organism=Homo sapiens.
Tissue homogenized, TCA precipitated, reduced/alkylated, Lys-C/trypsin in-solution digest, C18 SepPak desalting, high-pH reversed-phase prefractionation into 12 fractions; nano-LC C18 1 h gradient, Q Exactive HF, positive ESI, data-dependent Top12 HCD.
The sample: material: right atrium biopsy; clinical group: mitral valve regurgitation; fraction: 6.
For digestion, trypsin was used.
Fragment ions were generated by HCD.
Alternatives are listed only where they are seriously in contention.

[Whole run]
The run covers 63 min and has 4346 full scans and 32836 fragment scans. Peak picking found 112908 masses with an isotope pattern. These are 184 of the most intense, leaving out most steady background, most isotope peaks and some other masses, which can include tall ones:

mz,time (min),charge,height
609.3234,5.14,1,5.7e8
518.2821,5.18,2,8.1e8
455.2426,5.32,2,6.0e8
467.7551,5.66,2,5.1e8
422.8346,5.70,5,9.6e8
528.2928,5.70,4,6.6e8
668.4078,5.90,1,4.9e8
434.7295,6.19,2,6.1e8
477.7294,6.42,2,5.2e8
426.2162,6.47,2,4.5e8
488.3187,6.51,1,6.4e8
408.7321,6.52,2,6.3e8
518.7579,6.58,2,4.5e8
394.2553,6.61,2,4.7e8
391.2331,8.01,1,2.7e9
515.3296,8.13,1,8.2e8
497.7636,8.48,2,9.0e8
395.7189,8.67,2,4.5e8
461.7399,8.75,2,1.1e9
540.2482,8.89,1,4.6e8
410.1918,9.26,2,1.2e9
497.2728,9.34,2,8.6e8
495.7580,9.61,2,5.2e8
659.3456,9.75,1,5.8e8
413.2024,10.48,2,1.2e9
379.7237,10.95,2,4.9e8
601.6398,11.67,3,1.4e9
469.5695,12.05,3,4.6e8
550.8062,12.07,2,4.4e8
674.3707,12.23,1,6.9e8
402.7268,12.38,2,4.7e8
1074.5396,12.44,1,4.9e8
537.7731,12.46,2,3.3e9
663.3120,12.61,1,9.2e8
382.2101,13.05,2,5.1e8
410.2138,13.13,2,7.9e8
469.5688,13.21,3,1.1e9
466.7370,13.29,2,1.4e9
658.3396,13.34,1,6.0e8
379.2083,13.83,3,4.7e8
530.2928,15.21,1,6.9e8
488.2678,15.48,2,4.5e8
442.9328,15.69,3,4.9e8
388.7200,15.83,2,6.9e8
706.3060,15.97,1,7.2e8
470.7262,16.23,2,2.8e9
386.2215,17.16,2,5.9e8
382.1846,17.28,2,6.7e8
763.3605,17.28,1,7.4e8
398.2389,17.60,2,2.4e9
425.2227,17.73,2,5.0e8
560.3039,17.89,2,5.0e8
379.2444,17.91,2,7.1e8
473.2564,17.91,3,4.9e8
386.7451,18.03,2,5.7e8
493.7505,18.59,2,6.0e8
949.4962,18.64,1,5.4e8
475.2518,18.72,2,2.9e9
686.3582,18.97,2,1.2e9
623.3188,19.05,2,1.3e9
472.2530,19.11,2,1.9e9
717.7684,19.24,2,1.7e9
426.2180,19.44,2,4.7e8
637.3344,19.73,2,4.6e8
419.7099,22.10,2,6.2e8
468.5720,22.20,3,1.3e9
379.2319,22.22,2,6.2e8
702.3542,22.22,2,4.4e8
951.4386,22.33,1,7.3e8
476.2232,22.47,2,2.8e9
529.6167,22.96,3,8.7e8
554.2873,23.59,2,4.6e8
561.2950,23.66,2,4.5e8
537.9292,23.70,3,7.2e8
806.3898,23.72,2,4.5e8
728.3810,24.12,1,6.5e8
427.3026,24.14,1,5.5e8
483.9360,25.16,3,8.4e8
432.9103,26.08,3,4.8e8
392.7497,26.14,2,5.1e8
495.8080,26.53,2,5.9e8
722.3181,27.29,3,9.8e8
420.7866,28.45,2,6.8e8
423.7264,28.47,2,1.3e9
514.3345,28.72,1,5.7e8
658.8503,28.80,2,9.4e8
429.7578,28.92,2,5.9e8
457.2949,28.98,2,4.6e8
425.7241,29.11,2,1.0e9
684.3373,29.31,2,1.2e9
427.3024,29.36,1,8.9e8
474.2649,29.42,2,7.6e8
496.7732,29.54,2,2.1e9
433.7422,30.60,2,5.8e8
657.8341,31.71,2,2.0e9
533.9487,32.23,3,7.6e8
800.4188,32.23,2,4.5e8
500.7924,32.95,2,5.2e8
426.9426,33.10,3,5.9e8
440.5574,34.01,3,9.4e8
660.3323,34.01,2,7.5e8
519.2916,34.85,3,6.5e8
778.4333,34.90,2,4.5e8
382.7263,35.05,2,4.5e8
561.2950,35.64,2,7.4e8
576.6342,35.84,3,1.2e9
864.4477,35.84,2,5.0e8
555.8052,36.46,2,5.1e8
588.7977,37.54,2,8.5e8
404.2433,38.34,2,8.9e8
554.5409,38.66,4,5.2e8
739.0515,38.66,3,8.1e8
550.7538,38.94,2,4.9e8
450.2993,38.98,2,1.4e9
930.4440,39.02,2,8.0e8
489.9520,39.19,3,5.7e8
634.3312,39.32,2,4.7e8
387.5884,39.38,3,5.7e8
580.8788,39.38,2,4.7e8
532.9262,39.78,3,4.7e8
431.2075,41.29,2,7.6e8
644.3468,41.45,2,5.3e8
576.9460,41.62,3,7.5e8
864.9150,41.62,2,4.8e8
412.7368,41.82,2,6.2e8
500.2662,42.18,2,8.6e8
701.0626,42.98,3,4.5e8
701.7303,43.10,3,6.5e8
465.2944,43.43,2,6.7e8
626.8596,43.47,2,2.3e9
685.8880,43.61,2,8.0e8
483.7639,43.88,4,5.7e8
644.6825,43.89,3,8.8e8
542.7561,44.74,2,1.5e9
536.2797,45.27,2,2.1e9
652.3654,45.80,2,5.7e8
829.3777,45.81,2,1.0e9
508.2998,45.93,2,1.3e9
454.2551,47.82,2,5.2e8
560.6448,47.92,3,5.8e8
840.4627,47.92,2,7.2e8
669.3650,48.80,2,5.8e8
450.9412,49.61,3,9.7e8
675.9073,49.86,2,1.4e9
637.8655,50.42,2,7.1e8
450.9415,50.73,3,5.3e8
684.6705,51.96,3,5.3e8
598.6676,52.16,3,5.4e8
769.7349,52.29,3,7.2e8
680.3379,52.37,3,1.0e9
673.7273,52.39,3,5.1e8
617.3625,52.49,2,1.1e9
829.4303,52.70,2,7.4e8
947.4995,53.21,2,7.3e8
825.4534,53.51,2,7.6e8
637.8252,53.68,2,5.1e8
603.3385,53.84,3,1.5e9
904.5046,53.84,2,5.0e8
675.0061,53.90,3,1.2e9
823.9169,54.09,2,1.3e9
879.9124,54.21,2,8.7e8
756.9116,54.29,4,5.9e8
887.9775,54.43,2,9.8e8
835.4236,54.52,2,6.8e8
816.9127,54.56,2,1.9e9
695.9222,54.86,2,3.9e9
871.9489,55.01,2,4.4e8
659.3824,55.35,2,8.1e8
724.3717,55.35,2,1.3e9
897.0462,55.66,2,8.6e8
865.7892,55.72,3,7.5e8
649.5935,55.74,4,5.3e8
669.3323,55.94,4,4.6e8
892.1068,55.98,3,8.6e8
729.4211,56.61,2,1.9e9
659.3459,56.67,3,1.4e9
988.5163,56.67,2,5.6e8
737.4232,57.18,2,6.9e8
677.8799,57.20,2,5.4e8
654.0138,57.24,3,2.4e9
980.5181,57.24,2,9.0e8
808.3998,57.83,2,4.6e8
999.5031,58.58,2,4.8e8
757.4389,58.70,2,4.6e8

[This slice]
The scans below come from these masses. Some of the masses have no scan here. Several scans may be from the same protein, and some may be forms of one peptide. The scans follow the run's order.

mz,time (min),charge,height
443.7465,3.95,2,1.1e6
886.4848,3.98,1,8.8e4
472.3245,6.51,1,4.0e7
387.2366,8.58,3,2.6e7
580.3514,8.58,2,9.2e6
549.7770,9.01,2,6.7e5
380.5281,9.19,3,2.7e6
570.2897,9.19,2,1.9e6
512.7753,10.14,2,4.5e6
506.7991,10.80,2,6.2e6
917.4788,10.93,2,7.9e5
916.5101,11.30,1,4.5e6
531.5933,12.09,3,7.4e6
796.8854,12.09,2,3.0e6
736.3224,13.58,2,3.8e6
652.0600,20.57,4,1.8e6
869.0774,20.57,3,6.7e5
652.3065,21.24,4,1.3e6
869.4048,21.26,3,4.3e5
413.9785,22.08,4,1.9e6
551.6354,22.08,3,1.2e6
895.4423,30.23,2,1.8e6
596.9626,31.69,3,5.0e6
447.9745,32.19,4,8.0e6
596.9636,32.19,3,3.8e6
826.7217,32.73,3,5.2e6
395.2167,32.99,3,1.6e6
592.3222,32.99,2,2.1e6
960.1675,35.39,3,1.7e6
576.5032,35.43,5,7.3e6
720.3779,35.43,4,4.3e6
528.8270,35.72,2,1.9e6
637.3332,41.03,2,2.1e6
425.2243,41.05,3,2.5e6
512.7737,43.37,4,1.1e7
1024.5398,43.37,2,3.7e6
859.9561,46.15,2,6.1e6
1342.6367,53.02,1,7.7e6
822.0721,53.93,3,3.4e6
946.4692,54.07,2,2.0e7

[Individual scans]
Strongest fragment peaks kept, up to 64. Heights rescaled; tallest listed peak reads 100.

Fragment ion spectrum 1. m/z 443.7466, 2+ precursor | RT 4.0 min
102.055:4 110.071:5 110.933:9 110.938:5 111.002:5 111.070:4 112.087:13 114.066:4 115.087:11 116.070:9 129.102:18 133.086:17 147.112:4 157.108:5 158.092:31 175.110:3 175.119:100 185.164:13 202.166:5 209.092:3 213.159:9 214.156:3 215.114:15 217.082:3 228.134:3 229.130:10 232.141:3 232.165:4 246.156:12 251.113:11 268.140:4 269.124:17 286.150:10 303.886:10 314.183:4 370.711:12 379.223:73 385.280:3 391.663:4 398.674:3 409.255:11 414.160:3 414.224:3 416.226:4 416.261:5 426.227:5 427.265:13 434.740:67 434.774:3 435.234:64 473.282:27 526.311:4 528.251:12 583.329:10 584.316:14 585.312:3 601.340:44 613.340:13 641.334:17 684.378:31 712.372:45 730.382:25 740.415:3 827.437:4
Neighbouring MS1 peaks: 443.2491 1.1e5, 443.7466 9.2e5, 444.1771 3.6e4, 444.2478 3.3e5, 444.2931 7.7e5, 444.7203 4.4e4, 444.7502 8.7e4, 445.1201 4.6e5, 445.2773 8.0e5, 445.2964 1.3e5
What it could be: {"ERQGGLAR": 0.99}
Annotation:
102.055: a_1
112.087: Imm-R-NH3
157.108: y_1-H2O
158.092: y_1-NH3
175.119: y_1
228.134: int. GGL
229.130: y_2-NH3
246.156: y_2
268.140: b_2-H2O
269.124: b_2-NH3
286.150: b_2
370.711: y_7-NH3^2
379.223: y_7^2
416.261: y_4
434.740: p-H2O^2
435.234: p-NH3^2
473.282: y_5
528.251: b_5
584.316: y_6-NH3
601.340: y_6
613.340: a_6
641.334: b_6
684.378: a_7
712.372: b_7
740.415: y_7-NH3

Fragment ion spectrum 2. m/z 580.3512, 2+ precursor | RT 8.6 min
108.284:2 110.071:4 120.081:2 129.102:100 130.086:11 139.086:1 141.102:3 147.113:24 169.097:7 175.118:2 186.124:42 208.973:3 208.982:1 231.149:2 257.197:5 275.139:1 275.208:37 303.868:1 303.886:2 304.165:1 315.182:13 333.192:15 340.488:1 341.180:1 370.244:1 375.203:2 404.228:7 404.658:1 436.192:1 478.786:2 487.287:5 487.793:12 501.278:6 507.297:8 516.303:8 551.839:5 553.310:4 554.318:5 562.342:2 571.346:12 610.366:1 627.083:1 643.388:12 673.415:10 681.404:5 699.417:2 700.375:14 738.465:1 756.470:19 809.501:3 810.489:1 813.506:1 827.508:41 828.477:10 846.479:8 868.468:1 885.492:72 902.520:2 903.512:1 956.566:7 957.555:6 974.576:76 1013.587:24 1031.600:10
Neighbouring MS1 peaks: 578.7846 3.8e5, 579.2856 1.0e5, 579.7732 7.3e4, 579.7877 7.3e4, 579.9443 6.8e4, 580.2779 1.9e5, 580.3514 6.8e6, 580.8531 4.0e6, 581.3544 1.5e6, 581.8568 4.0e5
What it could be: {"GKFAIRPDKK": 0.99}
Annotation:
120.081: Imm-F
129.102: y_1-H2O
130.086: y_1-NH3
147.113: y_1
169.097: b_2-NH3
186.124: b_2
257.197: y_2-H2O
275.208: y_2
315.182: b_3-H2O
333.192: b_3
341.180: int. PDK
404.228: b_4
478.786: y_8-H2O^2
487.287: y_4
487.793: y_8^2
507.297: b_9^2
551.839: y_9^2
571.346: p-H2O^2
643.388: y_5
673.415: b_6
738.465: y_6-H2O
756.470: y_6
809.501: y_7-H2O
810.489: y_7-NH3
827.508: y_7
868.468: b_8-NH3
885.492: b_8
956.566: y_8-H2O
957.555: y_8-NH3
974.576: y_8
1013.587: b_9

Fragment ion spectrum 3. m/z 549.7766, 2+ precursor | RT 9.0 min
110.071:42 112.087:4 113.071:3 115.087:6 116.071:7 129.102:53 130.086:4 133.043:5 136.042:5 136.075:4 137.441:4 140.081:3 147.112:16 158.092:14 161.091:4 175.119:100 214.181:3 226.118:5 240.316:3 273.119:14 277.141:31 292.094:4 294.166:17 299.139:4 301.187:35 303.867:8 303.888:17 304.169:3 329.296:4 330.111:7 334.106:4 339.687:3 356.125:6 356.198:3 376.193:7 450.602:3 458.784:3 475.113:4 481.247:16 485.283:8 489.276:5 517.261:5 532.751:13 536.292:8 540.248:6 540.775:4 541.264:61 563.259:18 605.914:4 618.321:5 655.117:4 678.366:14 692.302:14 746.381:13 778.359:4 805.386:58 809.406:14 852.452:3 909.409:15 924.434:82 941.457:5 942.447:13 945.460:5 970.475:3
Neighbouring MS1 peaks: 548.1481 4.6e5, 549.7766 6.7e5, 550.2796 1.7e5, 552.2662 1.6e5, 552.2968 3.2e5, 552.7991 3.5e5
What it could be: {"HRIEAAMDR": 0.99}
Annotation:
110.071: Imm-H
112.087: Imm-R-NH3
158.092: y_1-NH3
175.119: y_1
273.119: y_2-NH3
277.141: b_2-NH3
294.166: b_2
304.169: b_5^2
339.687: b_6^2
481.247: y_8^2
536.292: b_4
540.775: p-H2O^2
541.264: p-NH3^2
563.259: y_5
678.366: b_6
692.302: y_6
805.386: y_7
809.406: b_7
924.434: b_8

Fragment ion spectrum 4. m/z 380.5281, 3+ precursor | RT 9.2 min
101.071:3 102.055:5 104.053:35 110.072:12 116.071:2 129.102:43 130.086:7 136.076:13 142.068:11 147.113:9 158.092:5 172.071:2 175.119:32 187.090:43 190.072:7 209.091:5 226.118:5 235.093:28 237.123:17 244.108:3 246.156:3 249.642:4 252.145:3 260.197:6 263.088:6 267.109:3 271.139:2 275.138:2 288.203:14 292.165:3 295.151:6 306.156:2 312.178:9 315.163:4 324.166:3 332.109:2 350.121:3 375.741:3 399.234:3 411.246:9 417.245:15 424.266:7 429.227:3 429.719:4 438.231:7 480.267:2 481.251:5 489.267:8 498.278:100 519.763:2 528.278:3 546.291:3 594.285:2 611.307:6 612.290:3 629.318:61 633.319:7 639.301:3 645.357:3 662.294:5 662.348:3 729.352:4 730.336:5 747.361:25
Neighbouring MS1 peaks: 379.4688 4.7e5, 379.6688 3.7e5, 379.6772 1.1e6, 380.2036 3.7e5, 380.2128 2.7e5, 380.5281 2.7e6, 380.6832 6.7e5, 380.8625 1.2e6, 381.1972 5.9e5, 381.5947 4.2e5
What it could be: {"TYKNSEELR": 0.99}
Annotation:
102.055: Imm-E
136.076: Imm-Y
158.092: y_1-NH3
175.119: y_1
237.123: a_2
288.203: y_2
399.234: y_3-H2O
417.245: y_3
429.227: y_7-H2O^2
429.719: y_7-NH3^2
438.231: y_7^2
519.763: y_8^2
528.278: y_4-H2O
546.291: y_4
594.285: b_5
633.319: y_5
729.352: y_6-H2O
730.336: y_6-NH3
747.361: y_6

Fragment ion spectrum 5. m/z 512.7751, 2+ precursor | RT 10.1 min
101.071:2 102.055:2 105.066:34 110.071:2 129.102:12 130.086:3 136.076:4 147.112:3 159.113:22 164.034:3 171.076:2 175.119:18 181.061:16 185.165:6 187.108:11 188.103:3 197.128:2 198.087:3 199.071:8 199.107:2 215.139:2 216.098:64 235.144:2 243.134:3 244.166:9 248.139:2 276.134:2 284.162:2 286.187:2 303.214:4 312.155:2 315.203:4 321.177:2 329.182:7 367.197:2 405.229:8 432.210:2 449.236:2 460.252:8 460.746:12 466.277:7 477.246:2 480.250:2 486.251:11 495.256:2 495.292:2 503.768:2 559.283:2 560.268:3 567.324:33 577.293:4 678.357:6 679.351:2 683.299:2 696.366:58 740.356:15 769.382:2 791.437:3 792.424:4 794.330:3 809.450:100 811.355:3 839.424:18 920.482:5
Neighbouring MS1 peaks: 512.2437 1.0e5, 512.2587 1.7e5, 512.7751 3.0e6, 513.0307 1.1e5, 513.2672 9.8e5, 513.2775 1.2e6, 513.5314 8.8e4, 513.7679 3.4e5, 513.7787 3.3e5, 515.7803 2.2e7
What it could be: {"SQLETYKR": 0.99}
Annotation:
101.071: Imm-Q
102.055: Imm-E
136.076: Imm-Y
175.119: y_1
188.103: a_2
198.087: b_2-H2O
199.071: b_2-NH3
215.139: int. LE-CO
216.098: b_2
243.134: int. LE
286.187: y_2-NH3
303.214: y_2
312.155: b_3-NH3
329.182: b_3
405.229: y_6^2
460.252: y_7-H2O^2
460.746: y_7-NH3^2
466.277: y_3
503.768: p-H2O^2
567.324: y_4
678.357: y_5-H2O
696.366: y_5
791.437: y_6-H2O
792.424: y_6-NH3
809.450: y_6
920.482: y_7-NH3

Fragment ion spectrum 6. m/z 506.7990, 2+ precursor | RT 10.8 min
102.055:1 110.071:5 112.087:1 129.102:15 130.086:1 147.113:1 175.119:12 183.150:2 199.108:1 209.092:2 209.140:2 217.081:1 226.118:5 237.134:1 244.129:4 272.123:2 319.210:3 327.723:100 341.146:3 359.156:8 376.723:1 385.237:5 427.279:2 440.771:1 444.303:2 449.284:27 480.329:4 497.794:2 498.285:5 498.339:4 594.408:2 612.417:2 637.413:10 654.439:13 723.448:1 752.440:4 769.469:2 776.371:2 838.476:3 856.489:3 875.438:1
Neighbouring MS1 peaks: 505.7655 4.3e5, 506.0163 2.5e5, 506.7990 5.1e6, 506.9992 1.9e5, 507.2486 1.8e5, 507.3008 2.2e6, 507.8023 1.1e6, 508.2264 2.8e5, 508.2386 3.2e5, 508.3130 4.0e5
What it could be: {"DKDPILRR": 0.99}
Annotation:
112.087: Imm-R-NH3
175.119: y_1
226.118: b_2-H2O
244.129: b_2
319.210: y_5-NH3^2
327.723: y_5^2
341.146: b_3-H2O
359.156: b_3
376.723: y_6-NH3^2
385.237: y_6^2
427.279: y_3-NH3
440.771: y_7-NH3^2
444.303: y_3
449.284: y_7^2
480.329: int. PILR
497.794: p-H2O^2
498.285: p-NH3^2
637.413: y_5-NH3
654.439: y_5
752.440: y_6-NH3
769.469: y_6
838.476: b_7

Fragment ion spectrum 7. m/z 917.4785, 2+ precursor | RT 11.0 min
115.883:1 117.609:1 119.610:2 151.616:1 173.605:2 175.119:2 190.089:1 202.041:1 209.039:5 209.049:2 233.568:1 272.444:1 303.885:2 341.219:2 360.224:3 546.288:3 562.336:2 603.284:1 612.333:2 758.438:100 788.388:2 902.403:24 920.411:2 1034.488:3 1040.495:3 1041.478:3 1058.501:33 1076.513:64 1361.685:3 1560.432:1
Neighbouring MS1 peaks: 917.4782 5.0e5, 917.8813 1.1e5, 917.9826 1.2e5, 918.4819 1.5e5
What it could be: unidentified

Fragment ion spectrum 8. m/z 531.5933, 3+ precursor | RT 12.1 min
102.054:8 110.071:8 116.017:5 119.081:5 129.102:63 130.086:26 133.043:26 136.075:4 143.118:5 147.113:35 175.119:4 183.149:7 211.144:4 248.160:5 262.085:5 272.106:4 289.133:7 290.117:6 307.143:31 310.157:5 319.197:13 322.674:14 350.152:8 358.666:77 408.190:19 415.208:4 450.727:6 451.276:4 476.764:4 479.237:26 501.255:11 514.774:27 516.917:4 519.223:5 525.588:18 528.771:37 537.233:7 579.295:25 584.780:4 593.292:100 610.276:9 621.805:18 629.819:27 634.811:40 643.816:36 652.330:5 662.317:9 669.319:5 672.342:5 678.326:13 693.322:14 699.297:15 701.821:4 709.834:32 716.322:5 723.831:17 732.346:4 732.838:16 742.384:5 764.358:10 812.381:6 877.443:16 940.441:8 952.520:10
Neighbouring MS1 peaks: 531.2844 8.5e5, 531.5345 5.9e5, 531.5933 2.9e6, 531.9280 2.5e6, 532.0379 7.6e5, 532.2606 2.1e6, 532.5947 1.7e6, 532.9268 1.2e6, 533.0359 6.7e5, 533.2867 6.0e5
What it could be: {"RRQC(+57.02)DLAGVETC(+57.02)K": 0.99}
Annotation:
102.054: Imm-E
129.102: y_1-H2O
130.086: y_1-NH3
133.043: Imm-C(cam)
147.113: y_1
262.085: int. TC(+57.02)
289.133: y_2-H2O
290.117: y_2-NH3
307.143: y_2
350.152: b_5-NH3^2
358.666: b_5^2
408.190: y_3
415.208: b_6^2
450.727: b_7^2
479.237: b_8^2
519.223: y_4-H2O
525.588: p-H2O^3
528.771: b_9^2
537.233: y_4
584.780: b_10-NH3^2
593.292: b_10^2
634.811: b_11-H2O^2
643.816: b_11^2
693.322: y_6
699.297: b_5-NH3
709.834: y_12-H2O^2
716.322: b_5
723.831: b_12^2
764.358: y_7
812.381: b_6-NH3
877.443: y_8
940.441: b_8-NH3

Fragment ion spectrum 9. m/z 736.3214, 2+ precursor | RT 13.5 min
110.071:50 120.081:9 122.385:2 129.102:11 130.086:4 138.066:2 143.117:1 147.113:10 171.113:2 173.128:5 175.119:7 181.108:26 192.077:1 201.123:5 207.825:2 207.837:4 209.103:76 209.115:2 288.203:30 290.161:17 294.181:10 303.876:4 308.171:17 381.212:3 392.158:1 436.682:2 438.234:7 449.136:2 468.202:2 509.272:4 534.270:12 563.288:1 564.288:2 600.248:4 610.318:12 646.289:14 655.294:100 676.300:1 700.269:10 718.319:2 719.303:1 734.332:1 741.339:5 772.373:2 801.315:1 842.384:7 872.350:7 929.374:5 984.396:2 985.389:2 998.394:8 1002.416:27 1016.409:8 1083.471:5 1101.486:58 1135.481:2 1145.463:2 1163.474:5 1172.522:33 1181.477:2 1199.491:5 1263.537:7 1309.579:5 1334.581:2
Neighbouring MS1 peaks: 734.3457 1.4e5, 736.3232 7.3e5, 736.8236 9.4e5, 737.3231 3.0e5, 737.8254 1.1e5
What it could be: unassigned

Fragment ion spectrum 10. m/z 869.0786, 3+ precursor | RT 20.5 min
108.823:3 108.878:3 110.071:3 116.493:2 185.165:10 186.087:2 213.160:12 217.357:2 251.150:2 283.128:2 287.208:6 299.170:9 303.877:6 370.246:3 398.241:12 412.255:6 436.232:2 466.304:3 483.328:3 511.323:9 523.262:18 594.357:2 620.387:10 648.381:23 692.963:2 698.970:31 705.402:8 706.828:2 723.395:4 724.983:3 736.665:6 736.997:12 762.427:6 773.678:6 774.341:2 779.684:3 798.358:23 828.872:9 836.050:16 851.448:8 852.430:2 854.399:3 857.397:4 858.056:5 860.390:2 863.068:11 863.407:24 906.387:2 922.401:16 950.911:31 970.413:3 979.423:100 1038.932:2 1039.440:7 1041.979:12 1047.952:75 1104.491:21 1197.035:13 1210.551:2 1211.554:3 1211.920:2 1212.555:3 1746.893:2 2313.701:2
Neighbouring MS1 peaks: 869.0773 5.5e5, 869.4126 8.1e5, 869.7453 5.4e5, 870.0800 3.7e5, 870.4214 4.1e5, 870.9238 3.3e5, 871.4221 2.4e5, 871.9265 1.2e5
What it could be: {"VLGQLHGGPSSC(+57.02)SATGTNRSDQYGR": 0.90}
Annotation:
110.071: Imm-H
185.165: a_2
186.087: int. GQ
213.160: b_2
251.150: int. LH
299.170: int. LGQ
370.246: a_4
398.241: b_4
412.255: int. LGQL
436.232: int. GQLH
483.328: a_5
511.323: b_5
523.262: y_4
620.387: a_6
648.381: b_6
705.402: b_7
706.828: y_13^2
762.427: b_8
798.358: y_23^3
836.050: y_24^3
863.068: p-H2O^3
863.407: p-NH3^3
922.401: y_17^2
950.911: y_18^2
970.413: y_19-H2O^2
979.423: y_19^2
1039.440: y_20-NH3^2
1041.979: b_21^2
1047.952: y_20^2
1104.491: y_21^2
1197.035: y_23^2

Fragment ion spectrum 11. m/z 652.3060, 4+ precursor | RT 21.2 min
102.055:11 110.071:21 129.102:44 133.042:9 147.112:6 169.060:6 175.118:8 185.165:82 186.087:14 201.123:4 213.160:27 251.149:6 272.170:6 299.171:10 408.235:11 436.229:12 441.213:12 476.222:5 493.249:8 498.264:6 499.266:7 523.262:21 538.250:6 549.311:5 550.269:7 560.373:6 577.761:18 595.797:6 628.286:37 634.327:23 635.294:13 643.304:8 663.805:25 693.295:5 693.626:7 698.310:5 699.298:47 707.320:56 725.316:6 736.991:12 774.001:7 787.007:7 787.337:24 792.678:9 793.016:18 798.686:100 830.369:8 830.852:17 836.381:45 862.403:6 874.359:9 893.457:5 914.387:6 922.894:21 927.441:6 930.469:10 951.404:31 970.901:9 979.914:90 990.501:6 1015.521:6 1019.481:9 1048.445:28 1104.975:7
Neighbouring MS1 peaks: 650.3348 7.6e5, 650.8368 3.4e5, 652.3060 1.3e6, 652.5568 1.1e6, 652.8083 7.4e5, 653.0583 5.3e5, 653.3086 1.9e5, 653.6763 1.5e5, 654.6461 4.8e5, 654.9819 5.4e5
Against scan 10, the neutral mass is about 0.98 Da heavier. Shared peaks include that scan's b_2 and y_4. Shifted by that mass, divided by the ion's charge: scan 10's y_13^2 to 707.320, y_17^2 to 922.894, y_18^2 to 951.404, y_19^2 to 979.914, y_20^2 to 1048.445.
What it could be: {"VLGQLHGGPSSC(+57.02)SATGTN(+0.98)RSDQYGR": 0.98}
Annotation:
110.071: Imm-H
133.042: Imm-C(cam)
175.118: y_1
185.165: a_2
186.087: int. GQ
213.160: b_2
251.149: int. LH
299.171: int. LGQ
436.229: int. GQLH
441.213: y_7^2
523.262: y_4
577.761: y_10^2
628.286: y_11^2
663.805: y_12^2
698.310: y_13-H2O^2
699.298: y_20^3
707.320: y_13^2
725.316: y_6
736.991: y_21^3
787.337: y_14^2
798.686: y_23^3
830.852: y_15^2
836.381: y_24^3
874.359: y_16^2
914.387: y_17-NH3^2
922.894: y_17^2
951.404: y_18^2
970.901: y_19-H2O^2
979.914: y_19^2
1015.521: b_11-H2O
1048.445: y_20^2

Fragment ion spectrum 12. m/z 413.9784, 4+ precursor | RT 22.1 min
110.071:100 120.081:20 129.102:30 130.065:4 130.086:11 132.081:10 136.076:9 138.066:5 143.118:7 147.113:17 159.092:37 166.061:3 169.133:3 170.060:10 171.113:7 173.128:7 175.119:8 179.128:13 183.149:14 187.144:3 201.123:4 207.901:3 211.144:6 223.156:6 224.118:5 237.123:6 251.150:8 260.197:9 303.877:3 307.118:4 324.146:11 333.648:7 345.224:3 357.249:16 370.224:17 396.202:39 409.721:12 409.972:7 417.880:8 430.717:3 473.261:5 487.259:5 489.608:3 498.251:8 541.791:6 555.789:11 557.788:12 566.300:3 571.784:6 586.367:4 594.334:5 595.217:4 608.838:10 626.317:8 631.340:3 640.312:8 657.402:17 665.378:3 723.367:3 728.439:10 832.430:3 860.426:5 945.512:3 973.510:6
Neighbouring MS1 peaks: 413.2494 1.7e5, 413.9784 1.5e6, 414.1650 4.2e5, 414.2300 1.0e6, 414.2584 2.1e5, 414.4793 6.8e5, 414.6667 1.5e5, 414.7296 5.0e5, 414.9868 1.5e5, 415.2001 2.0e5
What it could be: {"WHLGHRPQFHPLK": 0.99}
Annotation:
110.071: Imm-H
120.081: Imm-F
129.102: y_1-H2O
130.086: y_1-NH3
143.118: int. LG-CO
147.113: y_1
159.092: Imm-W
171.113: int. LG
179.128: y_3^2
183.149: int. PL-CO
211.144: int. PL
223.156: int. HL-CO
251.150: int. HL
260.197: y_2
324.146: b_2
357.249: y_3
409.721: p-NH3^4
409.972: p-NH3^4+i
489.608: y_12^3
498.251: b_8-NH3^2
571.784: b_9-NH3^2
608.838: y_10^2
640.312: b_10-NH3^2
665.378: y_11^2

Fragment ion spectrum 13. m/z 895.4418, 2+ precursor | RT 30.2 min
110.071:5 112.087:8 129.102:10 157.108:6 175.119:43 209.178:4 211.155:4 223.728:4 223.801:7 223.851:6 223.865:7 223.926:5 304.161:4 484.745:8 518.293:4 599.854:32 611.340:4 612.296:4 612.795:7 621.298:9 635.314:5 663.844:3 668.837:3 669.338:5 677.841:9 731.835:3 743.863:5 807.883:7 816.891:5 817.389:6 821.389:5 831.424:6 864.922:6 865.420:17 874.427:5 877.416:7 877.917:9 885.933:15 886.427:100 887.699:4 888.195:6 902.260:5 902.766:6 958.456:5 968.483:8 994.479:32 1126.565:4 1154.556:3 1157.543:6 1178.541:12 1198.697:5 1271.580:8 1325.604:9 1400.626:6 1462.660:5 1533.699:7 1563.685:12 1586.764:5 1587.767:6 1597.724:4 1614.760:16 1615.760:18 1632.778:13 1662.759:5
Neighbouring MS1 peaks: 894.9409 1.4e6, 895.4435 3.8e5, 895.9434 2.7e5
What it could be: {"RVAHFGYHWSLMER picked at isotope +1": 0.99}
Annotation:
110.071: Imm-H
112.087: Imm-R-NH3
157.108: y_1-H2O
175.119: y_1
304.161: y_2
484.745: b_8^2
611.340: b_5
612.296: b_10-H2O^2
612.795: b_10-H2O^2+i
621.298: b_10^2
635.314: y_5
668.837: b_11-H2O^2
669.338: b_11-H2O^2+i
677.841: b_11^2
731.835: y_11^2
807.883: b_13^2
816.891: y_13^2
817.389: y_13^2+i
821.389: y_6
831.424: b_7
885.933: p-H2O^2
886.427: p-NH3^2
958.456: y_7
968.483: b_8
1126.565: a_9
1154.556: b_9
1178.541: y_9
1325.604: y_10
1462.660: y_11
1533.699: y_12
1586.764: a_13
1587.767: a_13+i
1597.724: b_13-NH3
1614.760: b_13
1615.760: y_13-NH3
1632.778: y_13

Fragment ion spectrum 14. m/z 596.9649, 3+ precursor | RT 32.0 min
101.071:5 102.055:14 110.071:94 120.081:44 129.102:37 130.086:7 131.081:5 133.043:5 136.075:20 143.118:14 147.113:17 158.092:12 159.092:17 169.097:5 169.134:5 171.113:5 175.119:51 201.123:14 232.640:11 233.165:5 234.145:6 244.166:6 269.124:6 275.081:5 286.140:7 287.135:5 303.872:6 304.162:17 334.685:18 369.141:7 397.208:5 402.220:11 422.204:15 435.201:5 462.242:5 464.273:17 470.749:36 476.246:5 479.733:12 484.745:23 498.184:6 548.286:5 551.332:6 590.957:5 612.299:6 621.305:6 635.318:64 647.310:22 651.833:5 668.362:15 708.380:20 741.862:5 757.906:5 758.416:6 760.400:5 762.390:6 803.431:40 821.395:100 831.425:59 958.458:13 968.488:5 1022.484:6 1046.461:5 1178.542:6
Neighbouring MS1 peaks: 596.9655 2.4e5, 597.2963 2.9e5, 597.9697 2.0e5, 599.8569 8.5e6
What it could be: {"RVAHFGYHWSLMER": 0.99}
Annotation:
102.055: Imm-E
110.071: Imm-H
120.081: b_2-NH3^2
136.075: Imm-Y
143.118: int. VA-CO
158.092: y_1-NH3
159.092: Imm-W
171.113: int. VA
175.119: y_1
201.123: int. SL
232.640: b_4^2
287.135: y_2-NH3
304.162: y_2
334.685: b_6^2
435.201: y_3
464.273: b_4
479.733: y_7^2
484.745: b_8^2
548.286: y_4
590.957: p-H2O^3
612.299: b_10-H2O^2
621.305: b_10^2
635.318: y_5
668.362: b_6
803.431: a_7
821.395: y_6
831.425: b_7
958.458: y_7
968.488: b_8
1178.542: y_9

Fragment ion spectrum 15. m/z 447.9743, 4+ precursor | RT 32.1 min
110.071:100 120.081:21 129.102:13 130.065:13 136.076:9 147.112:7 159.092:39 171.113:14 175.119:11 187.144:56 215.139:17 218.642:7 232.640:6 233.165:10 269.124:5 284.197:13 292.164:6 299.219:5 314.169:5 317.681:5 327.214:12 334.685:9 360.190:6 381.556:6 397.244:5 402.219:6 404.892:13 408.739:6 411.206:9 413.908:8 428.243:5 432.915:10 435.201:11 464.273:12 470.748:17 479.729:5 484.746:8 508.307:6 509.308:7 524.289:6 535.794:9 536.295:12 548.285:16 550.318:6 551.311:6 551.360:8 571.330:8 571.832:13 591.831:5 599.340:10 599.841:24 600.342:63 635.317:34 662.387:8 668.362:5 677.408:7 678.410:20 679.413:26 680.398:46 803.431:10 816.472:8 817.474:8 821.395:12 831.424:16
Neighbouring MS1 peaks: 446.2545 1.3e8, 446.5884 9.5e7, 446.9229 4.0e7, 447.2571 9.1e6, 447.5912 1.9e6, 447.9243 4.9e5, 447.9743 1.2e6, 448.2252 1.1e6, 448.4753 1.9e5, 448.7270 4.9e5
Same neutral mass as scan 14, in a different charge state and at about the same time. The peaks in common include scan 14's b_7, b_8^2, y_1, y_3, y_4, y_5, y_6 and y_7^2.
What it could be: {"RVAHFGYHWSLMER": 0.99}
Annotation:
110.071: Imm-H
120.081: b_2-NH3^2
136.076: Imm-Y
159.092: Imm-W
175.119: y_1
232.640: b_4^2
299.219: a_3
327.214: b_3
334.685: b_6^2
411.206: y_6^2
435.201: y_3
464.273: b_4
479.729: y_7^2
484.746: b_8^2
548.285: y_4
635.317: y_5
668.362: b_6
803.431: a_7
821.395: y_6
831.424: b_7

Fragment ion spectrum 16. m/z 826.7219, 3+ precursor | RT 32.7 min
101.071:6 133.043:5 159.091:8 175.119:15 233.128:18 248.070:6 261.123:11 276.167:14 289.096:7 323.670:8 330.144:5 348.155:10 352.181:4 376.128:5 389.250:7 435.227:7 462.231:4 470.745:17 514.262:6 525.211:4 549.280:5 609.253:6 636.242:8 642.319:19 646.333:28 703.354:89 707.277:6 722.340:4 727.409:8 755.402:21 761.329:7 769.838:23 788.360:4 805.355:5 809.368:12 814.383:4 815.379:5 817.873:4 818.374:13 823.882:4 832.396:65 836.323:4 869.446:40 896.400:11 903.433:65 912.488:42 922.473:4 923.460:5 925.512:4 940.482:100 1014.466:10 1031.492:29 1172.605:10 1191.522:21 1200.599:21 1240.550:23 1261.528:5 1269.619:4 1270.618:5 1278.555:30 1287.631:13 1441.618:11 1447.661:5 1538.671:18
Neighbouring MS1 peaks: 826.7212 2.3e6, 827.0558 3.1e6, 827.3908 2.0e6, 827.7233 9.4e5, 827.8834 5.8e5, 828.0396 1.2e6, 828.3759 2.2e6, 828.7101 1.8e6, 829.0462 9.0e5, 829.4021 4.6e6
What it could be: {"LRDEQLNAPYSC(+57.02)QAEGPC(+57.02)LTR": 0.99}
Annotation:
101.071: Imm-Q
133.043: Imm-C(cam)
175.119: y_1
233.128: int. PY-CO
248.070: int. SC(+57.02)
261.123: int. PY
276.167: y_2
289.096: int. C(+57.02)Q
323.670: y_5^2
330.144: int. PYS-H2O
348.155: int. PYS
352.181: y_6^2
376.128: int. SC(+57.02)Q
389.250: y_3
435.227: b_7^2
462.231: b_8-NH3^2
470.745: b_8^2
514.262: b_4
549.280: y_4
636.242: int. PYSC(+57.02)Q
642.319: b_5
646.333: y_5
703.354: y_6
707.277: int. PYSC(+57.02)QA
727.409: a_6
755.402: b_6
761.329: y_13-NH3^2
769.838: y_13^2
788.360: b_13^2
805.355: y_14^2
814.383: y_7-H2O
823.882: b_14^2
832.396: y_7
869.446: b_7
903.433: y_8
912.488: a_8
922.473: b_8-H2O
923.460: b_8-NH3
940.482: b_8
1014.466: y_9-NH3
1031.492: y_9
1172.605: a_10
1191.522: y_10
1200.599: b_10
1261.528: y_11-NH3
1269.619: b_11-H2O
1270.618: b_11-H2O+i
1278.555: y_11
1287.631: b_11
1441.618: y_12
1447.661: b_12
1538.671: y_13

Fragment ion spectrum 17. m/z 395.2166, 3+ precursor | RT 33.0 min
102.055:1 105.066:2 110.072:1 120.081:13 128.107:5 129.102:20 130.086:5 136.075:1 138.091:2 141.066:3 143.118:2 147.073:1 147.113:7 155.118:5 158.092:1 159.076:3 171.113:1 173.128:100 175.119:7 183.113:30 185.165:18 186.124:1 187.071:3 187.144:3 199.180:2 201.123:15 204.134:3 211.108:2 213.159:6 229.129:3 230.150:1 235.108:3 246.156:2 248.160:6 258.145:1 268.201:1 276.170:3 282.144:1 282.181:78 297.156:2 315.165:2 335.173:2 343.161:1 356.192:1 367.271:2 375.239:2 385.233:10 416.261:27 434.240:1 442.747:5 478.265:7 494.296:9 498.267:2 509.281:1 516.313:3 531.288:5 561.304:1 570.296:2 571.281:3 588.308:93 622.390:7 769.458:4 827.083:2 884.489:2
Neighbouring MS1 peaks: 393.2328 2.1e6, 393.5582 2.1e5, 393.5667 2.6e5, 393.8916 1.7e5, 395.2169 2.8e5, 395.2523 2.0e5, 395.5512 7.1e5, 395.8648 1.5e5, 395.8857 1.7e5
What it could be: {"EVADFKVFTK": 0.99}
Annotation:
102.055: a_1
120.081: Imm-F
129.102: y_1-H2O
130.086: y_1-NH3
147.113: y_1
201.123: a_2
211.108: b_2-H2O
230.150: y_2-H2O
248.160: y_2
282.144: b_3-H2O
385.233: y_6^2
442.747: y_7^2
478.265: y_8^2
494.296: y_4
622.390: y_5
769.458: y_6
884.489: y_7

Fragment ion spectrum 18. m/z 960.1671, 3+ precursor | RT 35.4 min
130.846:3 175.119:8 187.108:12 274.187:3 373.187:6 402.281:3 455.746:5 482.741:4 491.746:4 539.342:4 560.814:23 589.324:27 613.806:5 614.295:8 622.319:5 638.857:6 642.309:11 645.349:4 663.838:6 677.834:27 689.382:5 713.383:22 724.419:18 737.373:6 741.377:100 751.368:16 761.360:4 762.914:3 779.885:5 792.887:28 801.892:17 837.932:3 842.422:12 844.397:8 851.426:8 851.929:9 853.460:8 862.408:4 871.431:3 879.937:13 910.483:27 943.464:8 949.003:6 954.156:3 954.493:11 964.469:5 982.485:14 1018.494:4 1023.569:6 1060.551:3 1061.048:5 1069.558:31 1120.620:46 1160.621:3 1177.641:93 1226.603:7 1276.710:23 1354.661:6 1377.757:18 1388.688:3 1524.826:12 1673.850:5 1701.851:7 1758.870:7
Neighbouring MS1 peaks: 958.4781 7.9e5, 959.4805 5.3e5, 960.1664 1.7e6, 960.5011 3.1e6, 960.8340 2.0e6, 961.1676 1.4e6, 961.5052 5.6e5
What it could be: {"YRGQHVPGSPFQFTVGPLGEGGAHKVR": 0.99}
Annotation:
175.119: y_1
274.187: y_2
373.187: int. PFQ
402.281: y_3
455.746: y_9^2
482.741: b_9-H2O^2
491.746: b_9^2
539.342: y_4
560.814: y_11^2
589.324: y_12^2
613.806: b_11^2
614.295: int. PGSPFQ
638.857: y_13^2
642.309: b_5
677.834: b_12^2
689.382: y_14^2
713.383: a_6
724.419: y_7
741.377: b_6
751.368: b_13^2
762.914: y_15^2
792.887: b_14-H2O^2
801.892: b_14^2
842.422: b_15-H2O^2
851.426: b_15^2
851.929: b_15^2+i
853.460: y_8
871.431: b_16-NH3^2
879.937: b_16^2
910.483: y_9
949.003: y_18^2
954.156: p-H2O^3
954.493: p-NH3^3
964.469: b_9-H2O
982.485: b_9
1023.569: y_10
1060.551: y_21-H2O^2
1061.048: y_21-NH3^2
1069.558: y_21^2
1120.620: y_11
1160.621: y_12-NH3
1177.641: y_12
1226.603: b_11
1276.710: y_13
1354.661: b_12
1377.757: y_14
1524.826: y_15
1673.850: a_15
1701.851: b_15
1758.870: b_16

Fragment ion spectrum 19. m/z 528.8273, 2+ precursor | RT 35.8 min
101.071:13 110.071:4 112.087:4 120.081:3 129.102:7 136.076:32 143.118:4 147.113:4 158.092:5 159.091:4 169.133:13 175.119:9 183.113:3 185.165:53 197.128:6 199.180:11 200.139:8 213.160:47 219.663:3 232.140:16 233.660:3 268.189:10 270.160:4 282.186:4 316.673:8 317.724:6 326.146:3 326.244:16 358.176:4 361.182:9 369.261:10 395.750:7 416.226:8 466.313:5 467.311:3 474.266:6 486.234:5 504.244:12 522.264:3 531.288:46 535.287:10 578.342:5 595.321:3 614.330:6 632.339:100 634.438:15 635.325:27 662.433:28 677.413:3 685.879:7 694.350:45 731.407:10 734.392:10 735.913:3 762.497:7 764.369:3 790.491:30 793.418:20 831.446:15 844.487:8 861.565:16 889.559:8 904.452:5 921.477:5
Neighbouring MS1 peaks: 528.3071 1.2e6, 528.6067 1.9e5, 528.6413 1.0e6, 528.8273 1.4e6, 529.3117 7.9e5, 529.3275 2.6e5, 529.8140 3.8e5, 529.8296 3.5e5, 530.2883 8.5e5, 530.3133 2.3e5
What it could be: {"IVLVPPYQK": 0.99}
Annotation:
101.071: Imm-Q
129.102: y_1-H2O
136.076: Imm-Y
147.113: y_1
185.165: a_2
213.160: b_2
316.673: y_5^2
326.244: b_3
358.176: int. PPY
486.234: int. PPYQ
535.287: y_4
632.339: y_5
731.407: y_6
844.487: y_7

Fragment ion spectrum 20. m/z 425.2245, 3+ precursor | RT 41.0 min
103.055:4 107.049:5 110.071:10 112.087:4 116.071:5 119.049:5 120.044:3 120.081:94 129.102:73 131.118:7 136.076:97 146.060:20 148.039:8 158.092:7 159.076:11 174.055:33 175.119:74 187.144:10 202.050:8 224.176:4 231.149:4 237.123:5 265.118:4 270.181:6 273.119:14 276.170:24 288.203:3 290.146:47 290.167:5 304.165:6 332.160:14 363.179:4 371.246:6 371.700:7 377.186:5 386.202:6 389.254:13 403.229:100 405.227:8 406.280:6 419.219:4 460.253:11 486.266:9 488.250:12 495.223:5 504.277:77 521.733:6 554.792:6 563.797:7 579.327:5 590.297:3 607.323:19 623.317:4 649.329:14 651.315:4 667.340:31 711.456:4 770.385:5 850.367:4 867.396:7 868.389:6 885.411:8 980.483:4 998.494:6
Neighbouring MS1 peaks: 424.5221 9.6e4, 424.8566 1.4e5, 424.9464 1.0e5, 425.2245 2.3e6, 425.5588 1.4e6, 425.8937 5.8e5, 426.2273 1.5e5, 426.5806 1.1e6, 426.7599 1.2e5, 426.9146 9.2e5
What it could be: {"FKLW(+31.99)YTLDR": 0.90}
Annotation:
112.087: Imm-R-NH3
120.081: Imm-F
136.076: Imm-Y
158.092: y_1-NH3
175.119: y_1
237.123: int. YT-CO
265.118: int. YT
273.119: y_2-NH3
276.170: b_2
290.146: y_2
304.165: b_4^2
332.160: int. LW(+31.99)
371.246: b_3-H2O
377.186: b_5-NH3^2
386.202: y_3-NH3
389.254: b_3
403.229: y_3
419.219: p-H2O^3
460.253: int. KLW(+31.99)
486.266: y_4-H2O
495.223: int. LW(+31.99)Y
504.277: y_4
554.792: y_8-H2O^2
563.797: y_8^2
579.327: a_4
590.297: b_4-NH3
607.323: b_4
623.317: int. KLW(+31.99)Y
649.329: y_5-H2O
667.340: y_5
770.385: b_5
867.396: y_6-H2O
868.389: y_6-NH3
885.411: y_6
980.483: y_7-H2O
998.494: y_7

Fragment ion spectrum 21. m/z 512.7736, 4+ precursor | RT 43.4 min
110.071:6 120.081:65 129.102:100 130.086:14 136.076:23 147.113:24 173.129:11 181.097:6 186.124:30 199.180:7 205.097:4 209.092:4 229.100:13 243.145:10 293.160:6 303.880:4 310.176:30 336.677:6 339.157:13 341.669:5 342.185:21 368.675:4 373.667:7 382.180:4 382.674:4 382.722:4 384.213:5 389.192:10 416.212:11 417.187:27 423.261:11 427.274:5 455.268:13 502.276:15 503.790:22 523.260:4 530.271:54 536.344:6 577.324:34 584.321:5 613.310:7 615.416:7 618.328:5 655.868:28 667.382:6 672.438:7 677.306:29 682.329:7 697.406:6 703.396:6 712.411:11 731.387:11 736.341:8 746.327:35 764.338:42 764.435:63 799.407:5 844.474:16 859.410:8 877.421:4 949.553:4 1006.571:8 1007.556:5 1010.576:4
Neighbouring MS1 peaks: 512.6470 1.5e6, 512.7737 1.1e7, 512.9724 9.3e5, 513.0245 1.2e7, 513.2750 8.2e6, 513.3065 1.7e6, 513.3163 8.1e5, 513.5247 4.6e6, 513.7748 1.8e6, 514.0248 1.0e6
What it could be: {"EPAHLM(+15.99)SLFGGKPMIIYK": 0.99}
Annotation:
110.071: Imm-H
120.081: Imm-F
129.102: y_1-H2O
130.086: y_1-NH3
136.076: Imm-Y
147.113: y_1
186.124: int. GK
205.097: int. FG
209.092: b_2-H2O
229.100: int. PM
243.145: int. GGK
310.176: y_2
339.157: b_6-H2O^2
342.185: int. PMI
382.674: b_7-H2O^2
382.722: y_6^2
417.187: b_4-H2O
423.261: y_3
455.268: int. PMII
503.790: y_9^2
530.271: b_5-H2O
536.344: y_4
577.324: y_10^2
584.321: y_15^3
618.328: int. PMIIY
667.382: y_5
677.306: b_6-H2O
764.338: b_7-H2O
764.435: y_6
877.421: b_8-H2O
949.553: y_8
1006.571: y_9

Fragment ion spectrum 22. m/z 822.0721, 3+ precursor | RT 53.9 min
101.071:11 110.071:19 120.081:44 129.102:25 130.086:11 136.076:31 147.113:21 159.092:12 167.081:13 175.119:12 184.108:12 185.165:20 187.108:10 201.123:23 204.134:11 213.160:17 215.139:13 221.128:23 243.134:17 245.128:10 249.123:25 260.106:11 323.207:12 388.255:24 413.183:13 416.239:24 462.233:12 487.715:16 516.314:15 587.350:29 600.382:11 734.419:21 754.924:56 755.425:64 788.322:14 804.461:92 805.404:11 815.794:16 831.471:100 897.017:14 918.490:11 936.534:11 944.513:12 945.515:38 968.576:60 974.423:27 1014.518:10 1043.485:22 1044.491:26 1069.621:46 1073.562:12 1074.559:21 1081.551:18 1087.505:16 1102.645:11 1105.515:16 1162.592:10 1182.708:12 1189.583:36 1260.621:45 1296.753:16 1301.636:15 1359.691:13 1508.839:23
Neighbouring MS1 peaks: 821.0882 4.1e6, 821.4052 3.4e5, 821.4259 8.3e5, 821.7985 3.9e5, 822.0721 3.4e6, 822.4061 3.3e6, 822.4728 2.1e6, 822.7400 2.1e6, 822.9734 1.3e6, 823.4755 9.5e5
What it could be: {"VSN(+0.98)GAGTMSVSLVADENPFAQGALK": 0.85}
Annotation:
101.071: Imm-Q
120.081: Imm-F
129.102: y_1-H2O
130.086: y_1-NH3
147.113: y_1
187.108: b_2
388.255: y_4
416.239: y_8^2
516.314: y_5
587.350: y_6
734.419: y_7
788.322: b_9-H2O
831.471: y_8
945.515: y_9
974.423: b_11-H2O
1074.559: y_10
1087.505: b_12-H2O
1105.515: b_12
1189.583: y_11
1260.621: y_12
1359.691: y_13

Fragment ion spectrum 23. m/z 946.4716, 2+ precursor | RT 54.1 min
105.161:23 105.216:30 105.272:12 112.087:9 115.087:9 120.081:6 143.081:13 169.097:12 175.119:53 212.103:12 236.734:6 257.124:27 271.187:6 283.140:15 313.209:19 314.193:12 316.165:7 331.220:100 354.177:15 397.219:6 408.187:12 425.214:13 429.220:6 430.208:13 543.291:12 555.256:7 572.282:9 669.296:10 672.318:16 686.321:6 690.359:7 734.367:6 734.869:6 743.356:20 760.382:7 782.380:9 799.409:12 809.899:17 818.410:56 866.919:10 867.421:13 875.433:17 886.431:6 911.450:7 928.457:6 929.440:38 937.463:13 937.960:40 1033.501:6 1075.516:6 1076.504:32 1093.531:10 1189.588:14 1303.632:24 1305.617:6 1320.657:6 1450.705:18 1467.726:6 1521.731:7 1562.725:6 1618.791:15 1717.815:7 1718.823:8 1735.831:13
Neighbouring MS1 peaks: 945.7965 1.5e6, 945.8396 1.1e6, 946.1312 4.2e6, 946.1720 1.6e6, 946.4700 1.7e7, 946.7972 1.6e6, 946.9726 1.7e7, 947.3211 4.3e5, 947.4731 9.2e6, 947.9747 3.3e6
What it could be: {"AANPAFNLFWAGWDRR": 0.99}
Annotation:
112.087: Imm-R-NH3
115.087: a_2
120.081: Imm-F
143.081: b_2
169.097: int. PA
175.119: y_1
212.103: int. NP
257.124: b_3
283.140: int. ANP
313.209: y_2-H2O
314.193: y_2-NH3
316.165: int. PAF
331.220: y_2
354.177: b_4
397.219: a_5
408.187: b_5-NH3
425.214: b_5
429.220: y_3-NH3
430.208: int. NPAF
543.291: int. PAFNL
555.256: b_6-NH3
572.282: b_6
669.296: b_7-NH3
672.318: y_5-NH3
686.321: b_7
690.359: int. PAFNLF
734.367: y_11^2
734.869: y_11^2+i
743.356: y_6-NH3
760.382: y_6
782.380: b_8-NH3
799.409: b_8
809.899: y_13-NH3^2
818.410: y_13^2
866.919: y_14-NH3^2
867.421: y_14-NH3^2+i
875.433: y_14^2
937.463: p-H2O^2
937.960: p-NH3^2
1075.516: y_8-H2O
1076.504: y_8-NH3
1093.531: y_8
1189.588: y_9-NH3
1303.632: y_10-NH3
1320.657: y_10
1450.705: y_11-NH3
1467.726: y_11
1521.731: y_12-NH3
1618.791: y_13-NH3
1717.815: b_15
1718.823: b_15+i

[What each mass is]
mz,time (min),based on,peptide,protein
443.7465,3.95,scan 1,ERQGGLAR,CAVIN3
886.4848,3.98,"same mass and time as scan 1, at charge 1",ERQGGLAR,CAVIN3
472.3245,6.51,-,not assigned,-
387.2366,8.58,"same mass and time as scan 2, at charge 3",GKFAIRPDKK,CYB5R3
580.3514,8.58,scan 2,GKFAIRPDKK,CYB5R3
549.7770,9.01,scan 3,HRIEAAMDR,AFDN
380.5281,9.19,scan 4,TYKNSEELR,PSMF1
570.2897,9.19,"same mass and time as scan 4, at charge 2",TYKNSEELR,PSMF1
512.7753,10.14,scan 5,SQLETYKR,HOOK3
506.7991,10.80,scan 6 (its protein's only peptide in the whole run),DKDPILRR,PSMD1 (rests on one peptide)
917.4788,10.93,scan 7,not assigned,-
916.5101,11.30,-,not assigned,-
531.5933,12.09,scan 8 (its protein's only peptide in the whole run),RRQC(+57.02)DLAGVETC(+57.02)K,LCMT1 (rests on one peptide)
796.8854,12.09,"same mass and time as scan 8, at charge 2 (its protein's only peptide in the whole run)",RRQC(+57.02)DLAGVETC(+57.02)K,LCMT1 (rests on one peptide)
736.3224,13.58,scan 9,not assigned,-
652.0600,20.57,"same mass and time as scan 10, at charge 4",VLGQLHGGPSSC(+57.02)SATGTNRSDQYGR,"Protease 1 (P15636) of Achromobacter lyticus, a contaminant"
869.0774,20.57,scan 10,VLGQLHGGPSSC(+57.02)SATGTNRSDQYGR,"Protease 1 (P15636) of Achromobacter lyticus, a contaminant"
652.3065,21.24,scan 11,VLGQLHGGPSSC(+57.02)SATGTN(+0.98)RSDQYGR,"Protease 1 (P15636) of Achromobacter lyticus, a contaminant"
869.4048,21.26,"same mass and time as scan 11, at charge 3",VLGQLHGGPSSC(+57.02)SATGTN(+0.98)RSDQYGR,"Protease 1 (P15636) of Achromobacter lyticus, a contaminant"
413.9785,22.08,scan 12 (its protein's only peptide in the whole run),WHLGHRPQFHPLK,GALNS (rests on one peptide)
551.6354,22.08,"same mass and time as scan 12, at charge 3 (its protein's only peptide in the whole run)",WHLGHRPQFHPLK,GALNS (rests on one peptide)
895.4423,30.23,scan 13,RVAHFGYHWSLMER picked at isotope +1,NDUFA1
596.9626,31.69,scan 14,RVAHFGYHWSLMER,NDUFA1
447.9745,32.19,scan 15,RVAHFGYHWSLMER,NDUFA1
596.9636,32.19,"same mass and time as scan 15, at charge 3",RVAHFGYHWSLMER,NDUFA1
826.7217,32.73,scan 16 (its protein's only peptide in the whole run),LRDEQLNAPYSC(+57.02)QAEGPC(+57.02)LTR,TARS3 (rests on one peptide)
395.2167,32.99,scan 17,EVADFKVFTK,FLNC
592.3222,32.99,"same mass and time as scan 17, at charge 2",EVADFKVFTK,FLNC
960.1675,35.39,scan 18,YRGQHVPGSPFQFTVGPLGEGGAHKVR,FLNC
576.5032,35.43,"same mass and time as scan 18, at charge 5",YRGQHVPGSPFQFTVGPLGEGGAHKVR,FLNC
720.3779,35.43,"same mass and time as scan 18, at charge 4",YRGQHVPGSPFQFTVGPLGEGGAHKVR,FLNC
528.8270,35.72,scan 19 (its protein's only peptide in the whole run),IVLVPPYQK,PPP1R3A (rests on one peptide)
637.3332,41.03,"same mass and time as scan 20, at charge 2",FKLW(+31.99)YTLDR,CYB5R3
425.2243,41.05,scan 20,FKLW(+31.99)YTLDR,CYB5R3
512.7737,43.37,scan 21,EPAHLM(+15.99)SLFGGKPMIIYK,GSN
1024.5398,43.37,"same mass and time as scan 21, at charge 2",EPAHLM(+15.99)SLFGGKPMIIYK,GSN
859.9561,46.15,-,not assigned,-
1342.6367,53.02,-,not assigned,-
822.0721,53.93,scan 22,VSN(+0.98)GAGTMSVSLVADENPFAQGALK,GSN
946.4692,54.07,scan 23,AANPAFNLFWAGWDRR,"Protease 1 (P15636) of Achromobacter lyticus, a contaminant"

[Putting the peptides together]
- Scans 2 and 20: 2 peptides of NADH-cytochrome b5 reductase 3 (CYB5R3, P00387). These scans cover residues 155-164 and 233-241 of its 301 residues.
- Scans 10, 11 and 23: 2 peptides of Protease 1 (P15636, Achromobacter lyticus), a common contaminant. These scans cover residues 327-342 and 410-434 of its 653 residues.
- Scans 17 and 18: 2 peptides of Filamin-C (FLNC, Q14315). These scans cover residues 493-502 and 2292-2318 of its 2725 residues.
- Scans 21 and 22: 2 peptides of Gelsolin (GSN, P06396). These scans cover residues 303-327 and 531-548 of its 782 residues.